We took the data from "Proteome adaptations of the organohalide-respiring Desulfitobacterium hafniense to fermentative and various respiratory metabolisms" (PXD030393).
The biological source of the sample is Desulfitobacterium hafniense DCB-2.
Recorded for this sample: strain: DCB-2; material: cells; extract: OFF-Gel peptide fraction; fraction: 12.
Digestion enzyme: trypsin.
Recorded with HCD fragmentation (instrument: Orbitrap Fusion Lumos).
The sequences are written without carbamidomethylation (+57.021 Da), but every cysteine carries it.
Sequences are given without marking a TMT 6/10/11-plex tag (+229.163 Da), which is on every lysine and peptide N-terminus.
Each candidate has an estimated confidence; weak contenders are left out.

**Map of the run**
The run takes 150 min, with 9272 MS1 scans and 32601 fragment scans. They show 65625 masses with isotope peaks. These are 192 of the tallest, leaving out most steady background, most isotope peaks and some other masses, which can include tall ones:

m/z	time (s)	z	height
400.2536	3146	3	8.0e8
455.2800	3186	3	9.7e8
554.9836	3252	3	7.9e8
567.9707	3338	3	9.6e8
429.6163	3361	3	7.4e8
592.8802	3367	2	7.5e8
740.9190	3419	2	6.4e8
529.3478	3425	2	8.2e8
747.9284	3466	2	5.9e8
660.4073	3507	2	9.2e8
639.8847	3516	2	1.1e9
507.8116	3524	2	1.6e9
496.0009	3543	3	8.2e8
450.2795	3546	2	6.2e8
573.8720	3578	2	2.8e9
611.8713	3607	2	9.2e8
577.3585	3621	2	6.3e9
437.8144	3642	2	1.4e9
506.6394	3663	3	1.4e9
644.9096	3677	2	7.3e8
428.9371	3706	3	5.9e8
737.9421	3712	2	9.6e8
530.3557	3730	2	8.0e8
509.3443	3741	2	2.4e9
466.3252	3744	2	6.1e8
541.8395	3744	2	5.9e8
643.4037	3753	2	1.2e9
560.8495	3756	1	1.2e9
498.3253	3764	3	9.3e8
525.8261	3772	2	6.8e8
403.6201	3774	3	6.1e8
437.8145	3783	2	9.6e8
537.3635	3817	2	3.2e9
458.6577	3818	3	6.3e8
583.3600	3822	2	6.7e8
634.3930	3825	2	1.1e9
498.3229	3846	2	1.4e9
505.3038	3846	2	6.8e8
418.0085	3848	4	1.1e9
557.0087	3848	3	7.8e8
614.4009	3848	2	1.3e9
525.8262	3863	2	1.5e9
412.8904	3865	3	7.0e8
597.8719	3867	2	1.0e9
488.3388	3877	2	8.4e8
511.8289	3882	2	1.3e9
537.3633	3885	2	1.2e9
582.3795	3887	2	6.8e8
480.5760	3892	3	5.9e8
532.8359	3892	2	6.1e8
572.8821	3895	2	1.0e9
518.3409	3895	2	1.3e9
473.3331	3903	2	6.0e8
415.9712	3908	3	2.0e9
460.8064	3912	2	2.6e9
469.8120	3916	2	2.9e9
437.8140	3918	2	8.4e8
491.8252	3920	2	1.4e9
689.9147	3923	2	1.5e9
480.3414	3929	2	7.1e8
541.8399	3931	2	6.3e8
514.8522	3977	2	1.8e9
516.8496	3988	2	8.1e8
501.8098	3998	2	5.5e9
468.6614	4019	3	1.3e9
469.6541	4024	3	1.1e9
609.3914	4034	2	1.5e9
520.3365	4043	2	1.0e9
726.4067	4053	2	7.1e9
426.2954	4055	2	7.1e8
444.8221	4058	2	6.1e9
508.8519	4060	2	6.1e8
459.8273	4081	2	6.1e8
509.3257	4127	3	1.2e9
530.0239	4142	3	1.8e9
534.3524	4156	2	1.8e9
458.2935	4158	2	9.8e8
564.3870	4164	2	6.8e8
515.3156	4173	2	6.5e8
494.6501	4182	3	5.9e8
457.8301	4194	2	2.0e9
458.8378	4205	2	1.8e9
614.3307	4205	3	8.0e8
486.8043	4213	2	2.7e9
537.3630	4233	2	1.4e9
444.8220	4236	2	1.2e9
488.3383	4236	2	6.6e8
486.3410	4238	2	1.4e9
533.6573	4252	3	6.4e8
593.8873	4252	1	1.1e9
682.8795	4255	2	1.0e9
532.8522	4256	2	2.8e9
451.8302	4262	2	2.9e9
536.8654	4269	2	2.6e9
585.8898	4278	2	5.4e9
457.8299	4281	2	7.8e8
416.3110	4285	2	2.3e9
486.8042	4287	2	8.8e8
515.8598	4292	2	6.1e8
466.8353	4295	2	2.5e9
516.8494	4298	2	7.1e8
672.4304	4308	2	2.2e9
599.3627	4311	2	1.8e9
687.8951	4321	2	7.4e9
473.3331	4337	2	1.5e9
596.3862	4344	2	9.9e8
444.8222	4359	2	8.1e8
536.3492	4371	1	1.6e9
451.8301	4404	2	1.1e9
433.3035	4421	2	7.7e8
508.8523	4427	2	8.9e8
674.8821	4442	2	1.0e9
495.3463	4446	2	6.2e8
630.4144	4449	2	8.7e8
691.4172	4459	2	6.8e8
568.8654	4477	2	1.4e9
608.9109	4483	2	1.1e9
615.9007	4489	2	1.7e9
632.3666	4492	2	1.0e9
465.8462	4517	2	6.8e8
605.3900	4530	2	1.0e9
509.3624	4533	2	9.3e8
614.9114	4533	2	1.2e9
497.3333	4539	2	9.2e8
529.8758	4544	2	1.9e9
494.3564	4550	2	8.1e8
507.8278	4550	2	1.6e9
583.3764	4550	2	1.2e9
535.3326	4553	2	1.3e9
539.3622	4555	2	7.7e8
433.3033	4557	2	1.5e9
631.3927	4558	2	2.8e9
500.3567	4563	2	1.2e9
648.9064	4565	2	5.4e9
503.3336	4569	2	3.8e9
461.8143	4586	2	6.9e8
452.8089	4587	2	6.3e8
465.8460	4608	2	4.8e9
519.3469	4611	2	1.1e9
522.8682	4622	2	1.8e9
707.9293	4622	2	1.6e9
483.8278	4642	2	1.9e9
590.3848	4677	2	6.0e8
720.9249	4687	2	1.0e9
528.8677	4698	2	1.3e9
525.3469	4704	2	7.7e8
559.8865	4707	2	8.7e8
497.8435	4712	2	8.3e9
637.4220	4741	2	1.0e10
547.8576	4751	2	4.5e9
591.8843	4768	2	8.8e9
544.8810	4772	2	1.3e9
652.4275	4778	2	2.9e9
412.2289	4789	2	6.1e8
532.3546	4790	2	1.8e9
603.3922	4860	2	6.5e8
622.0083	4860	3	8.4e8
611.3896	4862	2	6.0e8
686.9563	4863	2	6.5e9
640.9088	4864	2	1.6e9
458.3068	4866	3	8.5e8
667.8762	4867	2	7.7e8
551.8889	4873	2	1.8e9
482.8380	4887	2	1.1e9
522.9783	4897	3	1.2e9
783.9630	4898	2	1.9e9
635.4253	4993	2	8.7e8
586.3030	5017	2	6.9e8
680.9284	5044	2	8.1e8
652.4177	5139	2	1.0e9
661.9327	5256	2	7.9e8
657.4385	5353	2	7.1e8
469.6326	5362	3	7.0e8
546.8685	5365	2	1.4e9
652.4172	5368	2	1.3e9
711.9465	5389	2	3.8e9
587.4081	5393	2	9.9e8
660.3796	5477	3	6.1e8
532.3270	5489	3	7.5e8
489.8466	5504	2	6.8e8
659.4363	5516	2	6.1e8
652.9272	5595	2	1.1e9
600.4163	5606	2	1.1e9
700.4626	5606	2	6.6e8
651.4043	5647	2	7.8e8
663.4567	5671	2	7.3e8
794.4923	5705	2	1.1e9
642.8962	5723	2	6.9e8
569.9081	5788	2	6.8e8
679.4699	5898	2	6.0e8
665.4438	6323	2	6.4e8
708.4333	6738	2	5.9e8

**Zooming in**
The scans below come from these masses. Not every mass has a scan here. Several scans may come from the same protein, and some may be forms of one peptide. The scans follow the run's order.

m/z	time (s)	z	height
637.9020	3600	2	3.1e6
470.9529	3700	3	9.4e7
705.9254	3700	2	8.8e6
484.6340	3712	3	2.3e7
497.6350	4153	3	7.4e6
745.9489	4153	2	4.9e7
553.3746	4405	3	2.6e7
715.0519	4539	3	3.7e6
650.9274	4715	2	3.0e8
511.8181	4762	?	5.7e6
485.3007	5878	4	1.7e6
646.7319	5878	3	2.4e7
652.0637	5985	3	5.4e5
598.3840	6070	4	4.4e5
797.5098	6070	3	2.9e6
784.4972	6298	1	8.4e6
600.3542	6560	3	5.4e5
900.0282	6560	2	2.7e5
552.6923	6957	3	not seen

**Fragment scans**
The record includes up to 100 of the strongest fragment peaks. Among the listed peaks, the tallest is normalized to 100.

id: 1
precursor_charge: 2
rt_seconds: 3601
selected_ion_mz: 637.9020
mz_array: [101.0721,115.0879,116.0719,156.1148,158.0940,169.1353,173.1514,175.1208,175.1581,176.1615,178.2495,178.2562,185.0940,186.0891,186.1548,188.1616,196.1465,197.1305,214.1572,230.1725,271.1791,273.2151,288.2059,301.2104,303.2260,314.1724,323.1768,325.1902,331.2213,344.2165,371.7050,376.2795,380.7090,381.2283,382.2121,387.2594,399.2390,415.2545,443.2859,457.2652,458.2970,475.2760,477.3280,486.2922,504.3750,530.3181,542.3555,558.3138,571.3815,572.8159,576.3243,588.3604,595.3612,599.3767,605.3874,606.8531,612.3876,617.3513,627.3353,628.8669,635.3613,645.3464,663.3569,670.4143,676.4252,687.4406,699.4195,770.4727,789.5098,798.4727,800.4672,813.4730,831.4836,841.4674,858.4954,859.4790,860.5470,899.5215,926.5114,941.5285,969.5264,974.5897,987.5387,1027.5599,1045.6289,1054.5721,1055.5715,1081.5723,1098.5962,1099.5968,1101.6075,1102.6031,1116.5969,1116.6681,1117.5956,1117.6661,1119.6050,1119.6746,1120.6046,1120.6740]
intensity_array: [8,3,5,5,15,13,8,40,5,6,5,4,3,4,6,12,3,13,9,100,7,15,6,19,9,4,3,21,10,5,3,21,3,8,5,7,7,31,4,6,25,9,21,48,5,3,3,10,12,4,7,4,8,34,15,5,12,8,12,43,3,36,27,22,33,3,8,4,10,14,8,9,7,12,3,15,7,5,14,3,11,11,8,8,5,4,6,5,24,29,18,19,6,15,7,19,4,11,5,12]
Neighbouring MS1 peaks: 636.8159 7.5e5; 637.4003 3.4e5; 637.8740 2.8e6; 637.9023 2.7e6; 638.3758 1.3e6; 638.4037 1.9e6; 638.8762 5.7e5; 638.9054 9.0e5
Assignments: {"y1 +K": 376.2795, "y2 +T": 477.3280, "y3 +Q": 605.3874, "y4 +A": 676.4252, "y5 +I": 789.5098, "y6 +A": 860.5470, "y7 +N": 974.5897, "b1 +A": 301.2104, "b2 +N": 415.2545, "b3 +A": 486.2922, "b4 +I": 599.3767, "b5 +A": 670.4143, "b6 +Q": 798.4727, "b7 +T": 899.5215, "y3-NH3": 588.3604, "a1": 273.2151, "a2": 387.2594, "a3": 458.2970, "a4": 571.3815, "imm Q": 101.0721, "intact tag": 230.1725}
Match: ANAIAQTK (0.99)
From: Sialate O-acetylesterase domain-containing protein (Dhaf_1596, B8FPC0)

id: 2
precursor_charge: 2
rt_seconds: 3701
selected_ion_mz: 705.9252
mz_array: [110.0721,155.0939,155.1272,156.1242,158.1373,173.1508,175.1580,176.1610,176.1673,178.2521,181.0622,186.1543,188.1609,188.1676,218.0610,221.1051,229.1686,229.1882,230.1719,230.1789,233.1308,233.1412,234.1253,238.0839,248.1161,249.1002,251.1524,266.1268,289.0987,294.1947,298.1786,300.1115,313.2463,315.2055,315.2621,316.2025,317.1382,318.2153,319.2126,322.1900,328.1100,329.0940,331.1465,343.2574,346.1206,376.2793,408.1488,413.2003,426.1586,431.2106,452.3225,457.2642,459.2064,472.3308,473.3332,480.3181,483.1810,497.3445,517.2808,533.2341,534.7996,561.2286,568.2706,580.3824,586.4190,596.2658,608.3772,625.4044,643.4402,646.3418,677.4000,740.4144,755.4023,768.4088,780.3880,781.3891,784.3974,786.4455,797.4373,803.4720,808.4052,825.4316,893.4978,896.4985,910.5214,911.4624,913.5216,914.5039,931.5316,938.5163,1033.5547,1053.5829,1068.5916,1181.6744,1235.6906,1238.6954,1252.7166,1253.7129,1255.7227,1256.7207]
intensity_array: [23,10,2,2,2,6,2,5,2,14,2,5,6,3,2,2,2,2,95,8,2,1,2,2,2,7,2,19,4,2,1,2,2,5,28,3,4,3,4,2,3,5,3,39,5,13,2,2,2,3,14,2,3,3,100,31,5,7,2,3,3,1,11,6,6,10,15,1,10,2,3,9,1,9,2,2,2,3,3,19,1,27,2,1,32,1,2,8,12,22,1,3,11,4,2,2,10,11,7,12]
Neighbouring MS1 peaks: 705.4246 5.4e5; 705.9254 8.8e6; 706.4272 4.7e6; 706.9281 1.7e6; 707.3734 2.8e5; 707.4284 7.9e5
Assignments: {"y1 +K": 376.2793, "y2 +P": 473.3332, "y3 +L": 586.4190, "y4 +G": 643.4402, "y5 +C": 803.4720, "y6 +Q": 931.5316, "y7 +H": 1068.5916, "y7++": 534.7996, "b1 +L": 343.2574, "b2 +H": 480.3181, "b3 +Q": 608.3772, "b4 +C": 768.4088, "b5 +G": 825.4316, "b6 +L": 938.5163, "y5-NH3": 786.4455, "y6-NH3": 914.5039, "b5-NH3": 808.4052, "a1": 315.2621, "a2": 452.3225, "a3": 580.3824, "a4": 740.4144, "a5": 797.4373, "a6": 910.5214, "int CG": 218.0610, "int HQ": 266.1268, "int QC": 289.0987, "int CGL": 331.1465, "int QCG": 346.1206, "int HQC": 426.1586, "int QCGL": 459.2064, "int HQCG": 483.1810, "imm H": 110.0721, "intact tag": 230.1719}
Match: LHQCGLPK (0.99)
From: DNA-directed RNA polymerase subunit beta' (rpoC, Q250N9)

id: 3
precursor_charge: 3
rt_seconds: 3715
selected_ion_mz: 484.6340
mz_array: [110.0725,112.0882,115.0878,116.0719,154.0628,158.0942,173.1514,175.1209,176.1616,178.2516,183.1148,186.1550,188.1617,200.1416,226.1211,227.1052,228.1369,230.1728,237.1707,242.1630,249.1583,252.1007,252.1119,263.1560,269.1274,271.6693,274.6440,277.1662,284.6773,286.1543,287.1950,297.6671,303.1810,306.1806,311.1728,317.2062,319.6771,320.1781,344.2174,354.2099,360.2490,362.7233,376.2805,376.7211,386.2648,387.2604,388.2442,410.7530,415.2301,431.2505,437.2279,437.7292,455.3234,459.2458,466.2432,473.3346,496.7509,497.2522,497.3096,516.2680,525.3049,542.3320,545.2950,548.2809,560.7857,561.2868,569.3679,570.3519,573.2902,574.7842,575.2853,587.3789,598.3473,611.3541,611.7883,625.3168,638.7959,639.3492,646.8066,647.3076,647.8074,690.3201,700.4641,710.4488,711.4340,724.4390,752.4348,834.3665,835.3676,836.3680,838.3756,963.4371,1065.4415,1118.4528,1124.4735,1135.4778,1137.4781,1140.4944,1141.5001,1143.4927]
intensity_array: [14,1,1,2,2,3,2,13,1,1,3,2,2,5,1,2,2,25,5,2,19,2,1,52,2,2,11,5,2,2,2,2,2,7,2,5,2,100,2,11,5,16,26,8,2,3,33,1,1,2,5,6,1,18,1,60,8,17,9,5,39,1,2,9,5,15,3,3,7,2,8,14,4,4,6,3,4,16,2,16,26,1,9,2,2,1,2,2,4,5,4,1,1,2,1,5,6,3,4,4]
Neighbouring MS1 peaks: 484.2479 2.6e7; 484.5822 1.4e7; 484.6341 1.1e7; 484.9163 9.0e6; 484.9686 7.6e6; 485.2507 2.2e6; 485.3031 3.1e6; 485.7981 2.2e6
Assignments: {"y1 +K": 376.2805, "y2 +P": 473.3346, "y2++": 237.1707, "y3 +N": 587.3789, "y4 +L": 700.4641, "b1 +S": 317.2062, "b2 +A": 388.2442, "b3 +H": 525.3049, "b3++": 263.1560, "b4 +N": 639.3492, "b4++": 320.1781, "b5 +I": 752.4348, "b5++": 376.7211, "y2-H2O": 455.3234, "y3-H2O": 569.3679, "y3-NH3": 570.3519, "b4-H2O++": 311.1728, "a2": 360.2490, "a3": 497.3096, "a4": 611.3541, "a5": 724.4390, "int NI-CO": 200.1416, "int NI": 228.1369, "int HN": 252.1119, "imm H": 110.0725, "intact tag": 230.1728}
Match: SAHNILNPK (0.99)
From: DNA-directed RNA polymerase subunit beta' (rpoC, Q250N9)

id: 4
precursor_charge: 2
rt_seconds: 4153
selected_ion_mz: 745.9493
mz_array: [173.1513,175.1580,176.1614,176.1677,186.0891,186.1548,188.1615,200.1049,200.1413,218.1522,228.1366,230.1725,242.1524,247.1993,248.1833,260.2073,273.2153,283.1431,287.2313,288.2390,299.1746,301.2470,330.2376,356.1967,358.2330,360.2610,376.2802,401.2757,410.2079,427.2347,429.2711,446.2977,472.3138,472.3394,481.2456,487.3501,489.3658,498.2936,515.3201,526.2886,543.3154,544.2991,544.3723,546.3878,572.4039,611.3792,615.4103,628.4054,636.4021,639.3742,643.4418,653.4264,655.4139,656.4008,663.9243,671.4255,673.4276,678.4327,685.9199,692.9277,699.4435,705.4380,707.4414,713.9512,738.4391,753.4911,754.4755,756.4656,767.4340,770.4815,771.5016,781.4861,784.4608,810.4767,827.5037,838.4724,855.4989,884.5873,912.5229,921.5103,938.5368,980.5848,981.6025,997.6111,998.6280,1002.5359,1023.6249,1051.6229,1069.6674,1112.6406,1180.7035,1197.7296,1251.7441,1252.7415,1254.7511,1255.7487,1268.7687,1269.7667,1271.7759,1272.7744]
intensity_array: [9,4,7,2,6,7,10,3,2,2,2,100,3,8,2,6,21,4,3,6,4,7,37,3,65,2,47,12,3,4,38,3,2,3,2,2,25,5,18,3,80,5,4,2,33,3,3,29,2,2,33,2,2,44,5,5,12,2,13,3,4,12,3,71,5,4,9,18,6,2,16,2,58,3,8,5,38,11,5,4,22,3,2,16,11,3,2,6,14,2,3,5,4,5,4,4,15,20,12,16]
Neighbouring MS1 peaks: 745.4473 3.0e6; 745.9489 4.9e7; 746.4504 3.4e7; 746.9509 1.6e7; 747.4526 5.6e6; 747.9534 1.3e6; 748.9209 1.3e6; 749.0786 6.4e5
Assignments: {"y1 +K": 376.2802, "y2 +I": 489.3658, "y3 +M(+15.99)": 636.4021, "y4 +A": 707.4414, "b1 +Q": 358.2330, "b2 +A": 429.2711, "b3 +N": 543.3154, "b4 +L": 656.4008, "b5 +Q": 784.4608, "b6 +A": 855.4989, "b7 +M(+15.99)": 1002.5359, "y2-NH3": 472.3394, "y3-CH4SO": 572.4039, "y4-CH4SO": 643.4418, "y5-CH4SO": 771.5016, "y6-CH4SO": 884.5873, "y7-CH4SO": 998.6280, "y8-CH4SO": 1069.6674, "b3-NH3": 526.2886, "b4-NH3": 639.3742, "b5-NH3": 767.4340, "b6-NH3": 838.4724, "b7-CH4SO": 938.5368, "b8-CH4SO": 1051.6229, "a1": 330.2376, "a2": 401.2757, "a3": 515.3201, "a4": 628.4054, "a5": 756.4656, "a6": 827.5037, "precursor-CH4SO++": 713.9512, "int ANL": 299.1746, "int NLQ": 356.1967, "int ANLQ": 427.2347, "intact tag": 230.1725}
Match: QANLQAM(+15.99)IK (0.99)
From: DNA-directed RNA polymerase subunit beta' (rpoC, Q250N9)

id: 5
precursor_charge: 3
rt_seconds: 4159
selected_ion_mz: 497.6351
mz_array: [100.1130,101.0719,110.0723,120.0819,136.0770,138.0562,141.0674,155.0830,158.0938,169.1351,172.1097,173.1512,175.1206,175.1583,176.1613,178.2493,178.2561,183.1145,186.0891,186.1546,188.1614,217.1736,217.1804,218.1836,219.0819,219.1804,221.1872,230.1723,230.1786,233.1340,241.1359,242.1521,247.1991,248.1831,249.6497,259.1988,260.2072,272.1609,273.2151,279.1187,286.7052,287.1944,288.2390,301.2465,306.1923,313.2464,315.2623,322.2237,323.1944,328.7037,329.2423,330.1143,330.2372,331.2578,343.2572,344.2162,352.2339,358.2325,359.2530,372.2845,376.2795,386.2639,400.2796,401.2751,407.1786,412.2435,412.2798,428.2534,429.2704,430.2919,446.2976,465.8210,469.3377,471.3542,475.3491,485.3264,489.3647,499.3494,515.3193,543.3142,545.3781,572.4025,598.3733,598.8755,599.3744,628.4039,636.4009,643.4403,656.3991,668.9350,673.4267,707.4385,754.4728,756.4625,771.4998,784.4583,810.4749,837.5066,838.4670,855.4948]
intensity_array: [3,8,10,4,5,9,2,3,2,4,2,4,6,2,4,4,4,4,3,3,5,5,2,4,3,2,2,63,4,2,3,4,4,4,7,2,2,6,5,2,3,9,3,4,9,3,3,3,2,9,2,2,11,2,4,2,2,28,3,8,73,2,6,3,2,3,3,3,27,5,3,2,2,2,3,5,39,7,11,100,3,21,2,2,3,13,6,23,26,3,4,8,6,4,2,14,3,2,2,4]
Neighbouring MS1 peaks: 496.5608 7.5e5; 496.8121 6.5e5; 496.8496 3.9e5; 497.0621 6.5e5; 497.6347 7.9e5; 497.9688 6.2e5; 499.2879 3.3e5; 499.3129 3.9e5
The same neutral mass as scan 4, at another charge and at about the same time. Recurring here: scan 4's b3, b4, b5, b6, y1, y2, y3 and y4.
Assignments: {"y1 +K": 376.2795, "y2 +I": 489.3647, "y3 +M(+15.99)": 636.4009, "y4 +A": 707.4385, "b1 +Q": 358.2325, "b2 +A": 429.2704, "b3 +N": 543.3142, "b4 +L": 656.3991, "b5 +Q": 784.4583, "b6 +A": 855.4948, "y1-NH3": 359.2530, "y2-H2O": 471.3542, "y3-CH4SO": 572.4025, "y4-CH4SO": 643.4403, "y5-CH4SO": 771.4998, "b2-NH3": 412.2435, "b6-NH3": 838.4670, "a1": 330.2372, "a2": 401.2751, "a3": 515.3193, "a4": 628.4039, "a5": 756.4625, "int AN-CO": 158.0938, "int AN": 186.0891, "int AM(+15.99)": 219.0819, "int LQ": 242.1521, "imm Q": 101.0719, "intact tag": 230.1723}
Match: QANLQAM(+15.99)IK (0.99)
From: DNA-directed RNA polymerase subunit beta' (rpoC, Q250N9)

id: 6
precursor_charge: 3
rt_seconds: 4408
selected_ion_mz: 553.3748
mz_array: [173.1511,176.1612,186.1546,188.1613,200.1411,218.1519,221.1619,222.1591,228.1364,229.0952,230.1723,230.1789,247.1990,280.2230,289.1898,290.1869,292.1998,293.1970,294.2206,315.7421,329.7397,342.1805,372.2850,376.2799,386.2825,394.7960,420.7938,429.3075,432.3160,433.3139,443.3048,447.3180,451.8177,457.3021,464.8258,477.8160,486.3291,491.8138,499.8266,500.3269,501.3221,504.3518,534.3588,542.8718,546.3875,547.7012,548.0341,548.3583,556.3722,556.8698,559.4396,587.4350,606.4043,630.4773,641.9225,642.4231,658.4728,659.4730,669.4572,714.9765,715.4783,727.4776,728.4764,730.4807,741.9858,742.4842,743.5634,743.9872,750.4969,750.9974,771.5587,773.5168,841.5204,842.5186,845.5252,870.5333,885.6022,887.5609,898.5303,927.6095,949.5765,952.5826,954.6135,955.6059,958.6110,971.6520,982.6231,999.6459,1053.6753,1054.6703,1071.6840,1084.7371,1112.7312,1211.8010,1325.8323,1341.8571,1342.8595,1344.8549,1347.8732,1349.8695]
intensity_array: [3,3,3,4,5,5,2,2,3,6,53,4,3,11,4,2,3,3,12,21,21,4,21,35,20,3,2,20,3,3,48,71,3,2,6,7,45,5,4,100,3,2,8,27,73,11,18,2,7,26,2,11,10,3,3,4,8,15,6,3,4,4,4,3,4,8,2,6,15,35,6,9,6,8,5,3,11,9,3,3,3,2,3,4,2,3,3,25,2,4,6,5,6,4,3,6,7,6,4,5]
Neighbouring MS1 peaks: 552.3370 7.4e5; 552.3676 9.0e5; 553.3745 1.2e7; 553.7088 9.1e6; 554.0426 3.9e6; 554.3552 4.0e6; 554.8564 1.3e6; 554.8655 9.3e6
Assignments: {"y1 +K": 376.2799, "y2 +A": 447.3180, "y3 +V": 546.3875, "y4 +I": 659.4730, "y5 +N": 773.5168, "y6 +N": 887.5609, "y8 +AL": 1071.6840, "b1 +K": 587.4350, "b1++": 294.2206, "b2 +A": 658.4728, "b2++": 329.7397, "b3 +L": 771.5587, "b3++": 386.2825, "b4 +N": 885.6022, "b4++": 443.3048, "b5 +N": 999.6459, "b5++": 500.3269, "b6 +I": 1112.7312, "b6++": 556.8698, "b7 +V": 1211.8010, "b7++": 606.4043, "b8++ +A": 641.9225, "y2-H2O": 429.3075, "y6-NH3": 870.5333, "b5-NH3": 982.6231, "b5-NH3++": 491.8138, "b6-NH3++": 548.3583, "a1": 559.4396, "a2": 630.4773, "a3": 743.5634, "a5": 971.6520, "a6": 1084.7371, "precursor-NH3+++": 547.7012, "int LN-CO": 200.1411, "int LN": 228.1364, "int NN": 229.0952, "int LNN": 342.1805, "intact tag": 230.1723, "precursor-NH3+++ M+1": 548.0341, "b8++ M+1": 642.4231}
Match: KALNNIVAK (0.99)
From: DNA-directed RNA polymerase subunit beta' (rpoC, Q250N9)

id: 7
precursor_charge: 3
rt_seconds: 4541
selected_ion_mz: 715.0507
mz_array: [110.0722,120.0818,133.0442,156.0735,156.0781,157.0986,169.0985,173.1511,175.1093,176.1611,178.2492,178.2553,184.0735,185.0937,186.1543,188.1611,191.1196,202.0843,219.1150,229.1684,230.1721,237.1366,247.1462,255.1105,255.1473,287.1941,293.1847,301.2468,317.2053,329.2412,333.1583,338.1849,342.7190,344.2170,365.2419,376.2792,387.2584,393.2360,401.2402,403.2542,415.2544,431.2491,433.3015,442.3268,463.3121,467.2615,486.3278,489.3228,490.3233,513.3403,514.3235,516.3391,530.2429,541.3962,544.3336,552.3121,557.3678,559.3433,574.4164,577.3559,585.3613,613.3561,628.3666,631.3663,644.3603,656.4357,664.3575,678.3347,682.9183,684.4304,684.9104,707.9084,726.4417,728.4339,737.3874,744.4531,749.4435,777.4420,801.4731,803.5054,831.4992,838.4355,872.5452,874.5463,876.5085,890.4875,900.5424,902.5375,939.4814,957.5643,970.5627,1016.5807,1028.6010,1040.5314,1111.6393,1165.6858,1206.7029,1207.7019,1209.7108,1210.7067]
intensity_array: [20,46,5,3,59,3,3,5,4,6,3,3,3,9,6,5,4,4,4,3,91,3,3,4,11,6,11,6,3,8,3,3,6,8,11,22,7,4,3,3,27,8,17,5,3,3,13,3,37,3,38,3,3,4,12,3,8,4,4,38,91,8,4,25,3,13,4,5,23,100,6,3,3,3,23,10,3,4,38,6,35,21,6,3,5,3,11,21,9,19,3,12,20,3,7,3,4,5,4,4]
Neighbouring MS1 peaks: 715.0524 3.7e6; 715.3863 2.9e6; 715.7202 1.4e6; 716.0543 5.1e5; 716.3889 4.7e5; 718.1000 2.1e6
Assignments: {"y1 +K": 376.2792, "y2 +G": 433.3015, "y3 +G": 490.3233, "y4 +S": 577.3559, "y5 +C": 737.3874, "y6 +T": 838.4355, "y7 +T": 939.4814, "y8 +T": 1040.5314, "b1 +G": 287.1941, "b2 +Q": 415.2544, "b3 +V": 514.3235, "b4 +A": 585.3613, "b5 +V": 684.4304, "b6 +F": 831.4992, "b7 +A": 902.5375, "b8 +N": 1016.5807, "y4-H2O": 559.3433, "a2": 387.2584, "a3": 486.3278, "a4": 557.3678, "a5": 656.4357, "a6": 803.5054, "a7": 874.5463, "int NS-H2O": 184.0735, "int FA-CO": 191.1196, "int NS": 202.0843, "int FA": 219.1150, "int VF": 247.1462, "int FAN": 333.1583, "imm F": 120.0818, "imm C(cam)": 133.0442, "intact tag": 230.1721}
Match: GQVAVFANSTTTCSGGK (0.99)
From: DUF169 domain-containing protein (Dhaf_2252, B8FSS2)

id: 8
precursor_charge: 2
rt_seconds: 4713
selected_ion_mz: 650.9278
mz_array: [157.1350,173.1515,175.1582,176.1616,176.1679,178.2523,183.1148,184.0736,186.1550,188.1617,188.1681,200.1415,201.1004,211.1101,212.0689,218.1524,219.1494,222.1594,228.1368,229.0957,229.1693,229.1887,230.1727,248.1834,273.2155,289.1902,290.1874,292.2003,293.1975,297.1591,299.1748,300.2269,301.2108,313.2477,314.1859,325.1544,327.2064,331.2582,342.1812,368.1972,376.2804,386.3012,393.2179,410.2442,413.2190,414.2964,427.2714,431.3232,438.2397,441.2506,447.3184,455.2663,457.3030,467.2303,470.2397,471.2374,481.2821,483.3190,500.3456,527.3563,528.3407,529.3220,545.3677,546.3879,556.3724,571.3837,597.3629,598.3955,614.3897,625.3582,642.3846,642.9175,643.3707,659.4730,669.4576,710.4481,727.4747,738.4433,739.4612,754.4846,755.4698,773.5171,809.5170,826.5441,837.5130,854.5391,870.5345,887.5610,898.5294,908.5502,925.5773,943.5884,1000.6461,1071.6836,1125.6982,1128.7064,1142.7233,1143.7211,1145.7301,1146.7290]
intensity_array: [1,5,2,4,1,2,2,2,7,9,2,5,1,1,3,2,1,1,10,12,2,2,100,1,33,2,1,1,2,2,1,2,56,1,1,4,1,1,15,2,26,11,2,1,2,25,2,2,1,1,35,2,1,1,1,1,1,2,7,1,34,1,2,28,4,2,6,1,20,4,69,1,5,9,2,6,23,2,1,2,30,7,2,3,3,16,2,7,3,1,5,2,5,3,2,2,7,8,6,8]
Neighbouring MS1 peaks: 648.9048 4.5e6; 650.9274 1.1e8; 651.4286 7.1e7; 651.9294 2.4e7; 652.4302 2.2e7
Compared with scan 6, this peptide measures about 357.26 Da lighter. Recurring here: that scan's y1, y2, y3, y4, y5 and y6. Moved by the same mass: that scan's b2 to 301.2108 (b1 here), b3 to 414.2964 (b2 here), b4 to 528.3407 (b3 here), b5 to 642.3846 (b4 here), b6 to 755.4698 (b5 here).
Assignments: {"y1 +K": 376.2804, "y2 +A": 447.3184, "y3 +V": 546.3879, "y4 +I": 659.4730, "y5 +N": 773.5171, "y6 +N": 887.5610, "y7 +L": 1000.6461, "b1 +A": 301.2108, "b2 +L": 414.2964, "b3 +N": 528.3407, "b4 +N": 642.3846, "b5 +I": 755.4698, "b6 +V": 854.5391, "b7 +A": 925.5773, "y6-NH3": 870.5345, "b4-NH3": 625.3582, "b5-NH3": 738.4433, "b6-NH3": 837.5130, "b7-NH3": 908.5502, "a1": 273.2155, "a2": 386.3012, "a3": 500.3456, "a4": 614.3897, "a5": 727.4747, "a6": 826.5441, "int LN-CO": 200.1415, "int NN-CO": 201.1004, "int LN": 228.1368, "int NN": 229.0957, "int NIV": 327.2064, "int LNN": 342.1812, "int NNIV": 441.2506, "int LNNI": 455.2663, "intact tag": 230.1727}
Match: ALNNIVAK (0.99)
From: DNA-directed RNA polymerase subunit beta' (rpoC, Q250N9)

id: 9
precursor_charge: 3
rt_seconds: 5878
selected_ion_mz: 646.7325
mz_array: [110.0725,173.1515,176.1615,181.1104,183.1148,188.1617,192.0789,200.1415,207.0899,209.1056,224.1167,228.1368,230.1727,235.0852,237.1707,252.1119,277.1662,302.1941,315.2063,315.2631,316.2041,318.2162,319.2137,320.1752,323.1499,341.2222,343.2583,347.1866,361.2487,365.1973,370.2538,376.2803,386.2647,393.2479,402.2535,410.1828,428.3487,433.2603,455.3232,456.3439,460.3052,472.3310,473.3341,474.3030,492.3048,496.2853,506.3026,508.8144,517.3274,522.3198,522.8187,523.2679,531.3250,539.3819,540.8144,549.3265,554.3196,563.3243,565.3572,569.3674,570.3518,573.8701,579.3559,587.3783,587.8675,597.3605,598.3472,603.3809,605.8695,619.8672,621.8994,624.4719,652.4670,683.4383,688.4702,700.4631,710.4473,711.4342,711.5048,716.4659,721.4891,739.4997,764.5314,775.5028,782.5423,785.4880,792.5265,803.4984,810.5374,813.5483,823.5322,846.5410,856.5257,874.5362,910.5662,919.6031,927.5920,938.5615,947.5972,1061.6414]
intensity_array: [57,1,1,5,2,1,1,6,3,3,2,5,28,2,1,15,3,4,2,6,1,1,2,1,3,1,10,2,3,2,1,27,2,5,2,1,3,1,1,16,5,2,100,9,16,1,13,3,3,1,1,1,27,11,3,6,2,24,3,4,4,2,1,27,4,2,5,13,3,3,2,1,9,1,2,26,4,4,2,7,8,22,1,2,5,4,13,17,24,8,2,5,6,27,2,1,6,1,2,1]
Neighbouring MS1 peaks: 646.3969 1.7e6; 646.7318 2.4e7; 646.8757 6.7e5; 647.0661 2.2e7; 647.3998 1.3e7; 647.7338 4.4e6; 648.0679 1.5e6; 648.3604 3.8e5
Relative to scan 3, this peptide measures about 486.30 Da heavier. The peaks in common include scan 3's y1, y2, y2++, y3 and y4. Moved by the same mass, divided by the ion's charge: that scan's b1 to 803.4984 (b5 here), b2 to 874.5362 (b6 here), b3++ to 506.3026 (b7++ here), b4++ to 563.3243 (b8++ here), b5++ to 619.8672 (b9++ here).
Assignments: {"y1 +K": 376.2803, "y2 +P": 473.3341, "y2++": 237.1707, "y3 +N": 587.3783, "y4 +L": 700.4631, "y5 +I": 813.5483, "y6 +N": 927.5920, "b1 +L": 343.2583, "b2 +L": 456.3439, "b3 +M(+15.99)": 603.3809, "b4 +L": 716.4659, "b5 +S": 803.4984, "b6 +A": 874.5362, "b7++ +H": 506.3026, "b8++ +N": 563.3243, "b9++ +I": 619.8672, "y2-H2O": 455.3232, "y3-H2O": 569.3674, "y3-NH3": 570.3518, "y4-NH3": 683.4383, "y6-NH3": 910.5662, "b3-CH4SO": 539.3819, "b4-CH4SO": 652.4670, "b5-CH4SO": 739.4997, "b5-H2O": 785.4880, "b6-CH4SO": 810.5374, "b6-H2O": 856.5257, "b7-CH4SO": 947.5972, "b8-CH4SO": 1061.6414, "b8-H2O++": 554.3196, "a1": 315.2631, "a2": 428.3487, "a4": 688.4702, "a5": 775.5028, "a6": 846.5410, "int AH-CO": 181.1104, "int NI-CO": 200.1415, "int AH": 209.1056, "int HN-CO": 224.1167, "int NI": 228.1368, "int HN": 252.1119, "int AHN": 323.1499, "int NIL": 341.2222, "int HNI": 365.1973, "int SAHN": 410.1828, "imm H": 110.0725, "intact tag": 230.1727}
Match: LLM(+15.99)LSAHNILNPK (0.99)
From: DNA-directed RNA polymerase subunit beta' (rpoC, Q250N9)

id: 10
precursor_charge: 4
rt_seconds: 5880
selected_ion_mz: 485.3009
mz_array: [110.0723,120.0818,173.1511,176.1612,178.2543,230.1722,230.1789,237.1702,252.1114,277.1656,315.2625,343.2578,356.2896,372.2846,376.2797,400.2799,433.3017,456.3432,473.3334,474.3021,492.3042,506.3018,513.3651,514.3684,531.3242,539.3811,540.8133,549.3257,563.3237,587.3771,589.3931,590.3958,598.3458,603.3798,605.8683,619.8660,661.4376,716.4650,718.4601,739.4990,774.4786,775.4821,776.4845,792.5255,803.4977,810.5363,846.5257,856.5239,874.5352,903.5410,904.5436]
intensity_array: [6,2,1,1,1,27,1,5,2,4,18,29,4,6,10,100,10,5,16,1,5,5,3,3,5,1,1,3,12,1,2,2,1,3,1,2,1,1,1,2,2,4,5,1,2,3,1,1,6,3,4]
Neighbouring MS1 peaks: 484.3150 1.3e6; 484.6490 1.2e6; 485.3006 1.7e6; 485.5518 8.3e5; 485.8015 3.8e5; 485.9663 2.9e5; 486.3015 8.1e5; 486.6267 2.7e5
The same neutral mass as scan 9, in a different charge state and at about the same time. Recurring here: that scan's b6, b7++, b8++, b9++, y1, y2, y2++ and y3.
Assignments: {"y1 +K": 376.2797, "y2 +P": 473.3334, "y2++": 237.1702, "y3 +N": 587.3771, "b1 +L": 343.2578, "b2 +L": 456.3432, "b3 +M(+15.99)": 603.3798, "b4 +L": 716.4650, "b5 +S": 803.4977, "b6 +A": 874.5352, "b7++ +H": 506.3018, "b8++ +N": 563.3237, "b9++ +I": 619.8660, "b3-CH4SO": 539.3811, "b5-CH4SO": 739.4990, "b6-CH4SO": 810.5363, "b6-H2O": 856.5239, "a1": 315.2625, "imm H": 110.0723, "intact tag": 230.1722}
Match: LLM(+15.99)LSAHNILNPK (0.99)
From: DNA-directed RNA polymerase subunit beta' (rpoC, Q250N9)

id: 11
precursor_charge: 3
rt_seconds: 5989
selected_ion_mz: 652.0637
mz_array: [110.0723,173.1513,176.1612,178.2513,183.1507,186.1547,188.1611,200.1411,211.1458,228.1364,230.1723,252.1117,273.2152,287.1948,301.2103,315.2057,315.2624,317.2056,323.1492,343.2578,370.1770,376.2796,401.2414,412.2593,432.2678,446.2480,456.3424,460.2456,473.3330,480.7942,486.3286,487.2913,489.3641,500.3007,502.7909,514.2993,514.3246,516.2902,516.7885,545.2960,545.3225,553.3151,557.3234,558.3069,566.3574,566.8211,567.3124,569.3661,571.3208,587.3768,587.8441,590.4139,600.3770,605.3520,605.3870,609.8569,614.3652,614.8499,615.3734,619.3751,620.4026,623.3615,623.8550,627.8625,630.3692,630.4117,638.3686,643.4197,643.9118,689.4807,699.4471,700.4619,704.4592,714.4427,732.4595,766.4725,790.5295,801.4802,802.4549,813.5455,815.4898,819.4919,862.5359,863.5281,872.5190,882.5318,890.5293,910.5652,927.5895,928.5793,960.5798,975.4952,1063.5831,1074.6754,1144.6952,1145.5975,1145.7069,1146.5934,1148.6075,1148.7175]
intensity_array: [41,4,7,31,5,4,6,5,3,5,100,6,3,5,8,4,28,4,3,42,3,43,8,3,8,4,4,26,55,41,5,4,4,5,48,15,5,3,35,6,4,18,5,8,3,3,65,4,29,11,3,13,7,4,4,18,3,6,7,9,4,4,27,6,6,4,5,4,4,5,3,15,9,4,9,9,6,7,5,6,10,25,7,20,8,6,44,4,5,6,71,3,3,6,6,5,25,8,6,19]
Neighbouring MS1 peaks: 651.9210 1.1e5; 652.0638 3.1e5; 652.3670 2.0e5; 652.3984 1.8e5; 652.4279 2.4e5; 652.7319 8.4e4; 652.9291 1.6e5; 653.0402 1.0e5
Against scan 9, the neutral mass is about 15.99 Da heavier. Recurring here: that scan's b1, b2, y1, y2, y3, y4, y5 and y6. Moved by the same mass, divided by the ion's charge: scan 9's b3 to 619.3751, b4 to 732.4595, b5 to 819.4919, b6 to 890.5293, b7++ to 514.2993.
Assignments: {"y1 +K": 376.2796, "y2 +P": 473.3330, "y3 +N": 587.3768, "y4 +L": 700.4619, "y5 +I": 813.5455, "y6 +N": 927.5895, "b1 +L": 343.2578, "b2 +L": 456.3424, "b3 +M(+31.99)": 619.3751, "b4 +L": 732.4595, "b5 +S": 819.4919, "b6 +A": 890.5293, "b7++ +H": 514.2993, "b8++ +N": 571.3208, "b9++ +I": 627.8625, "y3-H2O": 569.3661, "y6-NH3": 910.5652, "b4-H2O": 714.4427, "b5-H2O": 801.4802, "b6-H2O": 872.5190, "a1": 315.2624, "a4": 704.4592, "a6": 862.5359, "int AHN": 323.1492, "imm H": 110.0723, "intact tag": 230.1723}
Match: LLM(+31.99)LSAHNILNPK (0.90)
From: DNA-directed RNA polymerase subunit beta' (rpoC, Q250N9)

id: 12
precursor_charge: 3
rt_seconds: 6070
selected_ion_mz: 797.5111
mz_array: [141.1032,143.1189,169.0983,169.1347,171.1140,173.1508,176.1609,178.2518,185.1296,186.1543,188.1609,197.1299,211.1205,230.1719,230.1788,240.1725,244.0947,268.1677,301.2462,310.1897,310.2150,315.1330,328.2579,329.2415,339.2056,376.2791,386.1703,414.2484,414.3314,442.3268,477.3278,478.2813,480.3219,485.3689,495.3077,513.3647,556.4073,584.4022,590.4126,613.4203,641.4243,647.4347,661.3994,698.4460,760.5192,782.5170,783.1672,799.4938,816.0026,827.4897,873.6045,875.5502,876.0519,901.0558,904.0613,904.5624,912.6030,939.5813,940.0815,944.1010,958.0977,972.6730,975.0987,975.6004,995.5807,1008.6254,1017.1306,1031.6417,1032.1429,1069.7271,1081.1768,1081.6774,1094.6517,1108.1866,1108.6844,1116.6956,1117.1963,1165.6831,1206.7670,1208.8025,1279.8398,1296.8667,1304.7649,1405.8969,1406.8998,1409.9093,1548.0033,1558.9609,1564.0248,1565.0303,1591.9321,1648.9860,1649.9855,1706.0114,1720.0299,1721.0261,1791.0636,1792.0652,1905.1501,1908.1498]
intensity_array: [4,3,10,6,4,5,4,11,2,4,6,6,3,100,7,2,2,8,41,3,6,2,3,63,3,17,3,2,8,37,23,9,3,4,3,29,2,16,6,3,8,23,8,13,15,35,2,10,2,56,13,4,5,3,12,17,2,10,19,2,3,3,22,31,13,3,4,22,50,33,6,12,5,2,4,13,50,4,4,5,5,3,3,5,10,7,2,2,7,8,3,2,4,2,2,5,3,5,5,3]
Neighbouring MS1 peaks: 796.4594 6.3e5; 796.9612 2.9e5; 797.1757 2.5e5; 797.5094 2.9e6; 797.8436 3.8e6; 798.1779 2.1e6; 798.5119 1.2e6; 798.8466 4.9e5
Assignments: {"y1 +K": 376.2791, "y2 +T": 477.3278, "y3 +I": 590.4126, "y4 +G": 647.4347, "y5 +L": 760.5192, "y6 +L": 873.6045, "y7 +V": 972.6730, "y8 +P": 1069.7271, "y9++ +R": 613.4203, "y10 +A": 1296.8667, "y13 +PAV": 1564.0248, "y13++": 782.5170, "y15++ +GE": 875.5502, "y16++ +G": 904.0613, "y17++ +A": 939.5813, "y18++ +A": 975.0987, "y19++ +I": 1031.6417, "b1 +V": 329.2415, "b2 +I": 442.3268, "b3 +A": 513.3647, "b4 +A": 584.4022, "b5 +G": 641.4243, "b6 +G": 698.4460, "b7 +E": 827.4897, "b9 +PA": 995.5807, "b10 +V": 1094.6517, "b11 +A": 1165.6831, "b12++ +R": 661.3994, "b15++ +PVL": 816.0026, "b17++ +LG": 901.0558, "y9-NH3": 1208.8025, "y10-NH3": 1279.8398, "b12-NH3": 1304.7649, "a1": 301.2462, "a2": 414.3314, "a3": 485.3689, "a4": 556.4073, "a7": 799.4938, "int PA-CO": 141.1032, "int AV-CO": 143.1189, "int PA": 169.0983, "int PV-CO": 169.1347, "int AV": 171.1140, "int IA": 185.1296, "int PV": 197.1299, "int GGE": 244.0947, "int PAV": 268.1677, "int PVL": 310.2150, "int AGGE": 315.1330, "int PAVA": 339.2056, "int PVLLG": 480.3219, "int PAVAR": 495.3077, "intact tag": 230.1719, "y15++ M+1": 876.0519, "y16++ M+1": 904.5624, "y17++ M+1": 940.0815, "y18++ M+1": 975.6004, "y19++ M+1": 1032.1429, "y13 M+1": 1565.0303}
Match: VIAAGGEPAVARPVLLGITK (0.99)
From: DNA-directed RNA polymerase subunit beta' (rpoC, Q250N9)

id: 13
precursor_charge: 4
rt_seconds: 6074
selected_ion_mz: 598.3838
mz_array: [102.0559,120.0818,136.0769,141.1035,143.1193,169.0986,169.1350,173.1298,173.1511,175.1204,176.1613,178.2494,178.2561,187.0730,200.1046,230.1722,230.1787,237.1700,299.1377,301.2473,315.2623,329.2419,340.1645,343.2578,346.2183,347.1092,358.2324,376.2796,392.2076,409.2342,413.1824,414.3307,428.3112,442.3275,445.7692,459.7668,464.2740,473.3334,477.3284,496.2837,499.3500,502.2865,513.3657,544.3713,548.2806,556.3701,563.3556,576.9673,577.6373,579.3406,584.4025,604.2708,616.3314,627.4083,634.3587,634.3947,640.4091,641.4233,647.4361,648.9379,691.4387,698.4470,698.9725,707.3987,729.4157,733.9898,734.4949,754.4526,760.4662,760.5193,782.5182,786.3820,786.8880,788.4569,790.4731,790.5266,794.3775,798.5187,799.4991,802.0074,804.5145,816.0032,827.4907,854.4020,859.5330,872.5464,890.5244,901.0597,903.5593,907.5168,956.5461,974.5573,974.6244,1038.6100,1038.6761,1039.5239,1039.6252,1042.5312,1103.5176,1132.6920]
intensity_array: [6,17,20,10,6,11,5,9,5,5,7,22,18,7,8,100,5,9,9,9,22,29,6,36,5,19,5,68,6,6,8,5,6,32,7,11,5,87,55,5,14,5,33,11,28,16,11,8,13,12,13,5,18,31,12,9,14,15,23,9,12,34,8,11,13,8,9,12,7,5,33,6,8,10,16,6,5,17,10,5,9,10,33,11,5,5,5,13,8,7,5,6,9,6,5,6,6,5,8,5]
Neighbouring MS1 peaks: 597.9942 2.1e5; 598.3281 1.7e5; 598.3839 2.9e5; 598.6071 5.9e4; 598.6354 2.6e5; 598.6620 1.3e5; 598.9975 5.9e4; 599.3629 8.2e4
Same neutral mass as scan 12, in a different charge state and at about the same time. Recurring here: scan 12's b7, b15++, b17++, y1, y2, y4, y5 and y13++.
Assignments: {"y1 +K": 376.2796, "y2 +T": 477.3284, "y4 +GI": 647.4361, "y5 +L": 760.5193, "y10++": 648.9379, "y12++ +AV": 733.9898, "y13++ +P": 782.5182, "b1 +V": 329.2419, "b2 +I": 442.3275, "b3 +A": 513.3657, "b4 +A": 584.4025, "b5 +G": 641.4233, "b6 +G": 698.4470, "b7 +E": 827.4907, "b15++": 816.0032, "b16++ +L": 872.5464, "b17++ +G": 901.0597, "a1": 301.2473, "a2": 414.3307, "a7": 799.4991, "int AAG": 200.1046, "imm E": 102.0559, "intact tag": 230.1722, "y12++ M+1": 734.4949}
Match: VIAAGGEPAVARPVLLGITK (0.99)
From: DNA-directed RNA polymerase subunit beta' (rpoC, Q250N9)

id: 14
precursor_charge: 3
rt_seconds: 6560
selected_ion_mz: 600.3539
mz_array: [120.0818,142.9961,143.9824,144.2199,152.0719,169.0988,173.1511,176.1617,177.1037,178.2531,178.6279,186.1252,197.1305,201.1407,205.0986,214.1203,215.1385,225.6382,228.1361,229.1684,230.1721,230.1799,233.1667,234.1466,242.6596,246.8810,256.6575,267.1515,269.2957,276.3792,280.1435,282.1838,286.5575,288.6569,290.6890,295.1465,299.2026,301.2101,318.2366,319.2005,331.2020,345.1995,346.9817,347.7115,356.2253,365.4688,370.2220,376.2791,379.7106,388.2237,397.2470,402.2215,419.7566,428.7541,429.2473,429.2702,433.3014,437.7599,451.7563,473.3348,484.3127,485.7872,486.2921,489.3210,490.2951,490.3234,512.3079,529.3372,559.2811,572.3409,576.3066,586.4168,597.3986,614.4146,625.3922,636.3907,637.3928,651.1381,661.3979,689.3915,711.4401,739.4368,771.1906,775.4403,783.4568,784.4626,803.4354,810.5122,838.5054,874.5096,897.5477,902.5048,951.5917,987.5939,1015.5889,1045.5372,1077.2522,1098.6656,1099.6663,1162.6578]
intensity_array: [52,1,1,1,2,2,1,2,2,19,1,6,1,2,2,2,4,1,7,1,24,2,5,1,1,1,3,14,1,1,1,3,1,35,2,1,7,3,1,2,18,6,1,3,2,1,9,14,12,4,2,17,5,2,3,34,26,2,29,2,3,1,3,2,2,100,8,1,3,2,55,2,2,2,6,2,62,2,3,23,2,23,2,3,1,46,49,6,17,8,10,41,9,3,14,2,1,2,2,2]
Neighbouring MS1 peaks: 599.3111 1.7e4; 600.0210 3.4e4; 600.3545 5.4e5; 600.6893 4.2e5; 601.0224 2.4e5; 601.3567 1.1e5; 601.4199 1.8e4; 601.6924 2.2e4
Assignments: {"y1 +K": 376.2791, "y2 +G": 433.3014, "y3 +G": 490.3234, "y4 +F": 637.3928, "y4++": 319.2005, "y5 +F": 784.4626, "y6 +L": 897.5477, "b1 +A": 301.2101, "b2 +Q": 429.2702, "b3 +M(+15.99)": 576.3066, "b4 +I": 689.3915, "b5 +N": 803.4354, "b6 +V": 902.5048, "b7 +L": 1015.5889, "b8 +F": 1162.6578, "y7-NH3++": 490.2951, "b3-CH4SO": 512.3079, "b3-NH3": 559.2811, "b4-CH4SO": 625.3922, "b5-CH4SO": 739.4368, "b6-CH4SO": 838.5054, "b7-CH4SO": 951.5917, "b8-CH4SO": 1098.6656, "a4": 661.3979, "a5": 775.4403, "a6": 874.5096, "a7": 987.5939, "int FG-CO": 177.1037, "int NV-CO": 186.1252, "int FG": 205.0986, "int NV": 214.1203, "int IN": 228.1361, "int FF-CO": 267.1515, "int FF": 295.1465, "imm F": 120.0818, "intact tag": 230.1721, "b8-CH4SO M+1": 1099.6663}
Match: AQM(+15.99)INVLFFGGK (0.99)
From: Sialate O-acetylesterase domain-containing protein (Dhaf_1596, B8FPC0)

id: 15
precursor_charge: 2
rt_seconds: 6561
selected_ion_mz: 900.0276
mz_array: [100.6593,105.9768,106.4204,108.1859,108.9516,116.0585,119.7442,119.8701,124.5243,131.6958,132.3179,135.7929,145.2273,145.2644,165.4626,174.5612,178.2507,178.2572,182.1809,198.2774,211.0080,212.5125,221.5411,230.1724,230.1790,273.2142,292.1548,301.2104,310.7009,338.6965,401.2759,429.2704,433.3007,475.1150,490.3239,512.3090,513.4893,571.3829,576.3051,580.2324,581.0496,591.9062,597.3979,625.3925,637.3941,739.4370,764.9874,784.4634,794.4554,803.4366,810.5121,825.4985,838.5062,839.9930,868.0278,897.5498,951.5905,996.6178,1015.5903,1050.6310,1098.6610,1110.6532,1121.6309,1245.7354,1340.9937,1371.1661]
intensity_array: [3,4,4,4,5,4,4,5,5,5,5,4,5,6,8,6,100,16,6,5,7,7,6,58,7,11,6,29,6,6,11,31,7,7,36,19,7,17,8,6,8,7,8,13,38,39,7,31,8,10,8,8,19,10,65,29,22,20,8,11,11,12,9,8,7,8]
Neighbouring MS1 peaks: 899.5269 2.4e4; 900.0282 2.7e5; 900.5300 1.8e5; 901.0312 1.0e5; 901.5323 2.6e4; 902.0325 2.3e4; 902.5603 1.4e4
The same neutral mass as scan 14, in a different charge state and at about the same time. The peaks in common include scan 14's b3, b5, b7, y2, y3, y4, y5 and y6.
Assignments: {"y2 +GK": 433.3007, "y3 +G": 490.3239, "y4 +F": 637.3941, "y5 +F": 784.4634, "y6 +L": 897.5498, "y7 +V": 996.6178, "y8 +N": 1110.6532, "b1 +A": 301.2104, "b2 +Q": 429.2704, "b3 +M(+15.99)": 576.3051, "b5 +IN": 803.4366, "b7 +VL": 1015.5903, "b3-CH4SO": 512.3090, "b4-CH4SO": 625.3925, "b5-CH4SO": 739.4370, "b6-CH4SO": 838.5062, "b7-CH4SO": 951.5905, "b8-CH4SO": 1098.6610, "b9-CH4SO": 1245.7354, "a1": 273.2142, "a2": 401.2759, "precursor-CH4SO++": 868.0278, "intact tag": 230.1724}
Match: AQM(+15.99)INVLFFGGK (0.99)
From: Sialate O-acetylesterase domain-containing protein (Dhaf_1596, B8FPC0)

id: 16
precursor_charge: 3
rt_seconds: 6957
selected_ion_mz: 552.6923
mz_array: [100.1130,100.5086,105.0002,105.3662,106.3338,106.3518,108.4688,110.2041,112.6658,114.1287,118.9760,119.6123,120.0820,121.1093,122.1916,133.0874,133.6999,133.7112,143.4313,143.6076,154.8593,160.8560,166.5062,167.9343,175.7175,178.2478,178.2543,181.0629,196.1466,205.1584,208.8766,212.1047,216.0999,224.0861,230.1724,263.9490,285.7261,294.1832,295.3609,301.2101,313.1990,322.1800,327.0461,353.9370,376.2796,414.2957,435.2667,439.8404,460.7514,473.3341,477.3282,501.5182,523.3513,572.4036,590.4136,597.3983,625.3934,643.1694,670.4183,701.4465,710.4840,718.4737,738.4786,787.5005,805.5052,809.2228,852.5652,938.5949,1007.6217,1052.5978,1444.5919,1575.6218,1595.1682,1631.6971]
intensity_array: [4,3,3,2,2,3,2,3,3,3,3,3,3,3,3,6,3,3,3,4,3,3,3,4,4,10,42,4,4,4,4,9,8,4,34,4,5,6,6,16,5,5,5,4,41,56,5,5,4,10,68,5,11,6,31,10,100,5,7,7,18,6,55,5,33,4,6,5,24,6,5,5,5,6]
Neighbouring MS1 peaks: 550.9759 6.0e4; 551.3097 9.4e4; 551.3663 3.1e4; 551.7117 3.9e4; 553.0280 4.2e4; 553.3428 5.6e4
Assignments: {"y1 +K": 376.2796, "y2 +T": 477.3282, "y3 +L": 590.4136, "y4 +Q": 718.4737, "y5 +S": 805.5052, "b1 +A": 301.2101, "b2 +L": 414.2957, "b4 +PN": 625.3934, "b5 +I": 738.4786, "b7 +LS": 938.5949, "y3-H2O": 572.4036, "y4-NH3": 701.4465, "y5-H2O": 787.5005, "a4": 597.3983, "a5": 710.4840, "int PN": 212.1047, "int SQ": 216.0999, "intact tag": 230.1724}
Match: ALPNILSQLTK (0.99)
From: Polysaccharide deacetylase (Dhaf_3669, B8FQZ9)

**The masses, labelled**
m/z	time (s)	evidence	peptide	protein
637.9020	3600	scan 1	ANAIAQTK	Sialate O-acetylesterase domain-containing protein (B8FPC0)
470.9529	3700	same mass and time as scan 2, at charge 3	LHQCGLPK	rpoC
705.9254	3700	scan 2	LHQCGLPK	rpoC
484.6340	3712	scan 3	SAHNILNPK	rpoC
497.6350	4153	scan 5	QANLQAM(+15.99)IK	rpoC
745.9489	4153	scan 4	QANLQAM(+15.99)IK	rpoC
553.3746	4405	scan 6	KALNNIVAK	rpoC
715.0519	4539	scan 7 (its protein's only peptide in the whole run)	GQVAVFANSTTTCSGGK	DUF169 domain-containing protein (B8FSS2) (rests on one peptide)
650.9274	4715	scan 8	ALNNIVAK	rpoC
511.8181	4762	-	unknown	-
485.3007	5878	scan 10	LLM(+15.99)LSAHNILNPK	rpoC
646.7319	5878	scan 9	LLM(+15.99)LSAHNILNPK	rpoC
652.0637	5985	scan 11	LLM(+31.99)LSAHNILNPK	rpoC
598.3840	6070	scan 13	VIAAGGEPAVARPVLLGITK	rpoC
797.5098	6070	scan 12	VIAAGGEPAVARPVLLGITK	rpoC
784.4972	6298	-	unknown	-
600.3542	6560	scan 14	AQM(+15.99)INVLFFGGK	Sialate O-acetylesterase domain-containing protein (B8FPC0)
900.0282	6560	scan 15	AQM(+15.99)INVLFFGGK	Sialate O-acetylesterase domain-containing protein (B8FPC0)
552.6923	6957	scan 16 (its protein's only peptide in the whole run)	ALPNILSQLTK	Polysaccharide deacetylase (B8FQZ9) (rests on one peptide)

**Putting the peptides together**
- Scans 1, 14 and 15: 2 peptides of Sialate O-acetylesterase domain-containing protein (Dhaf_1596, B8FPC0). These scans cover residues 96-103 and 255-266 of its 281 residues.
- Scans 2, 3, 4, 5, 6, 8, 9, 10, 11, 12 and 13: 7 peptides of DNA-directed RNA polymerase subunit beta' (rpoC, Q250N9). These scans cover residues 358-365, 477-489, 536-544, 580-588 and 1066-1085 of its 1161 residues.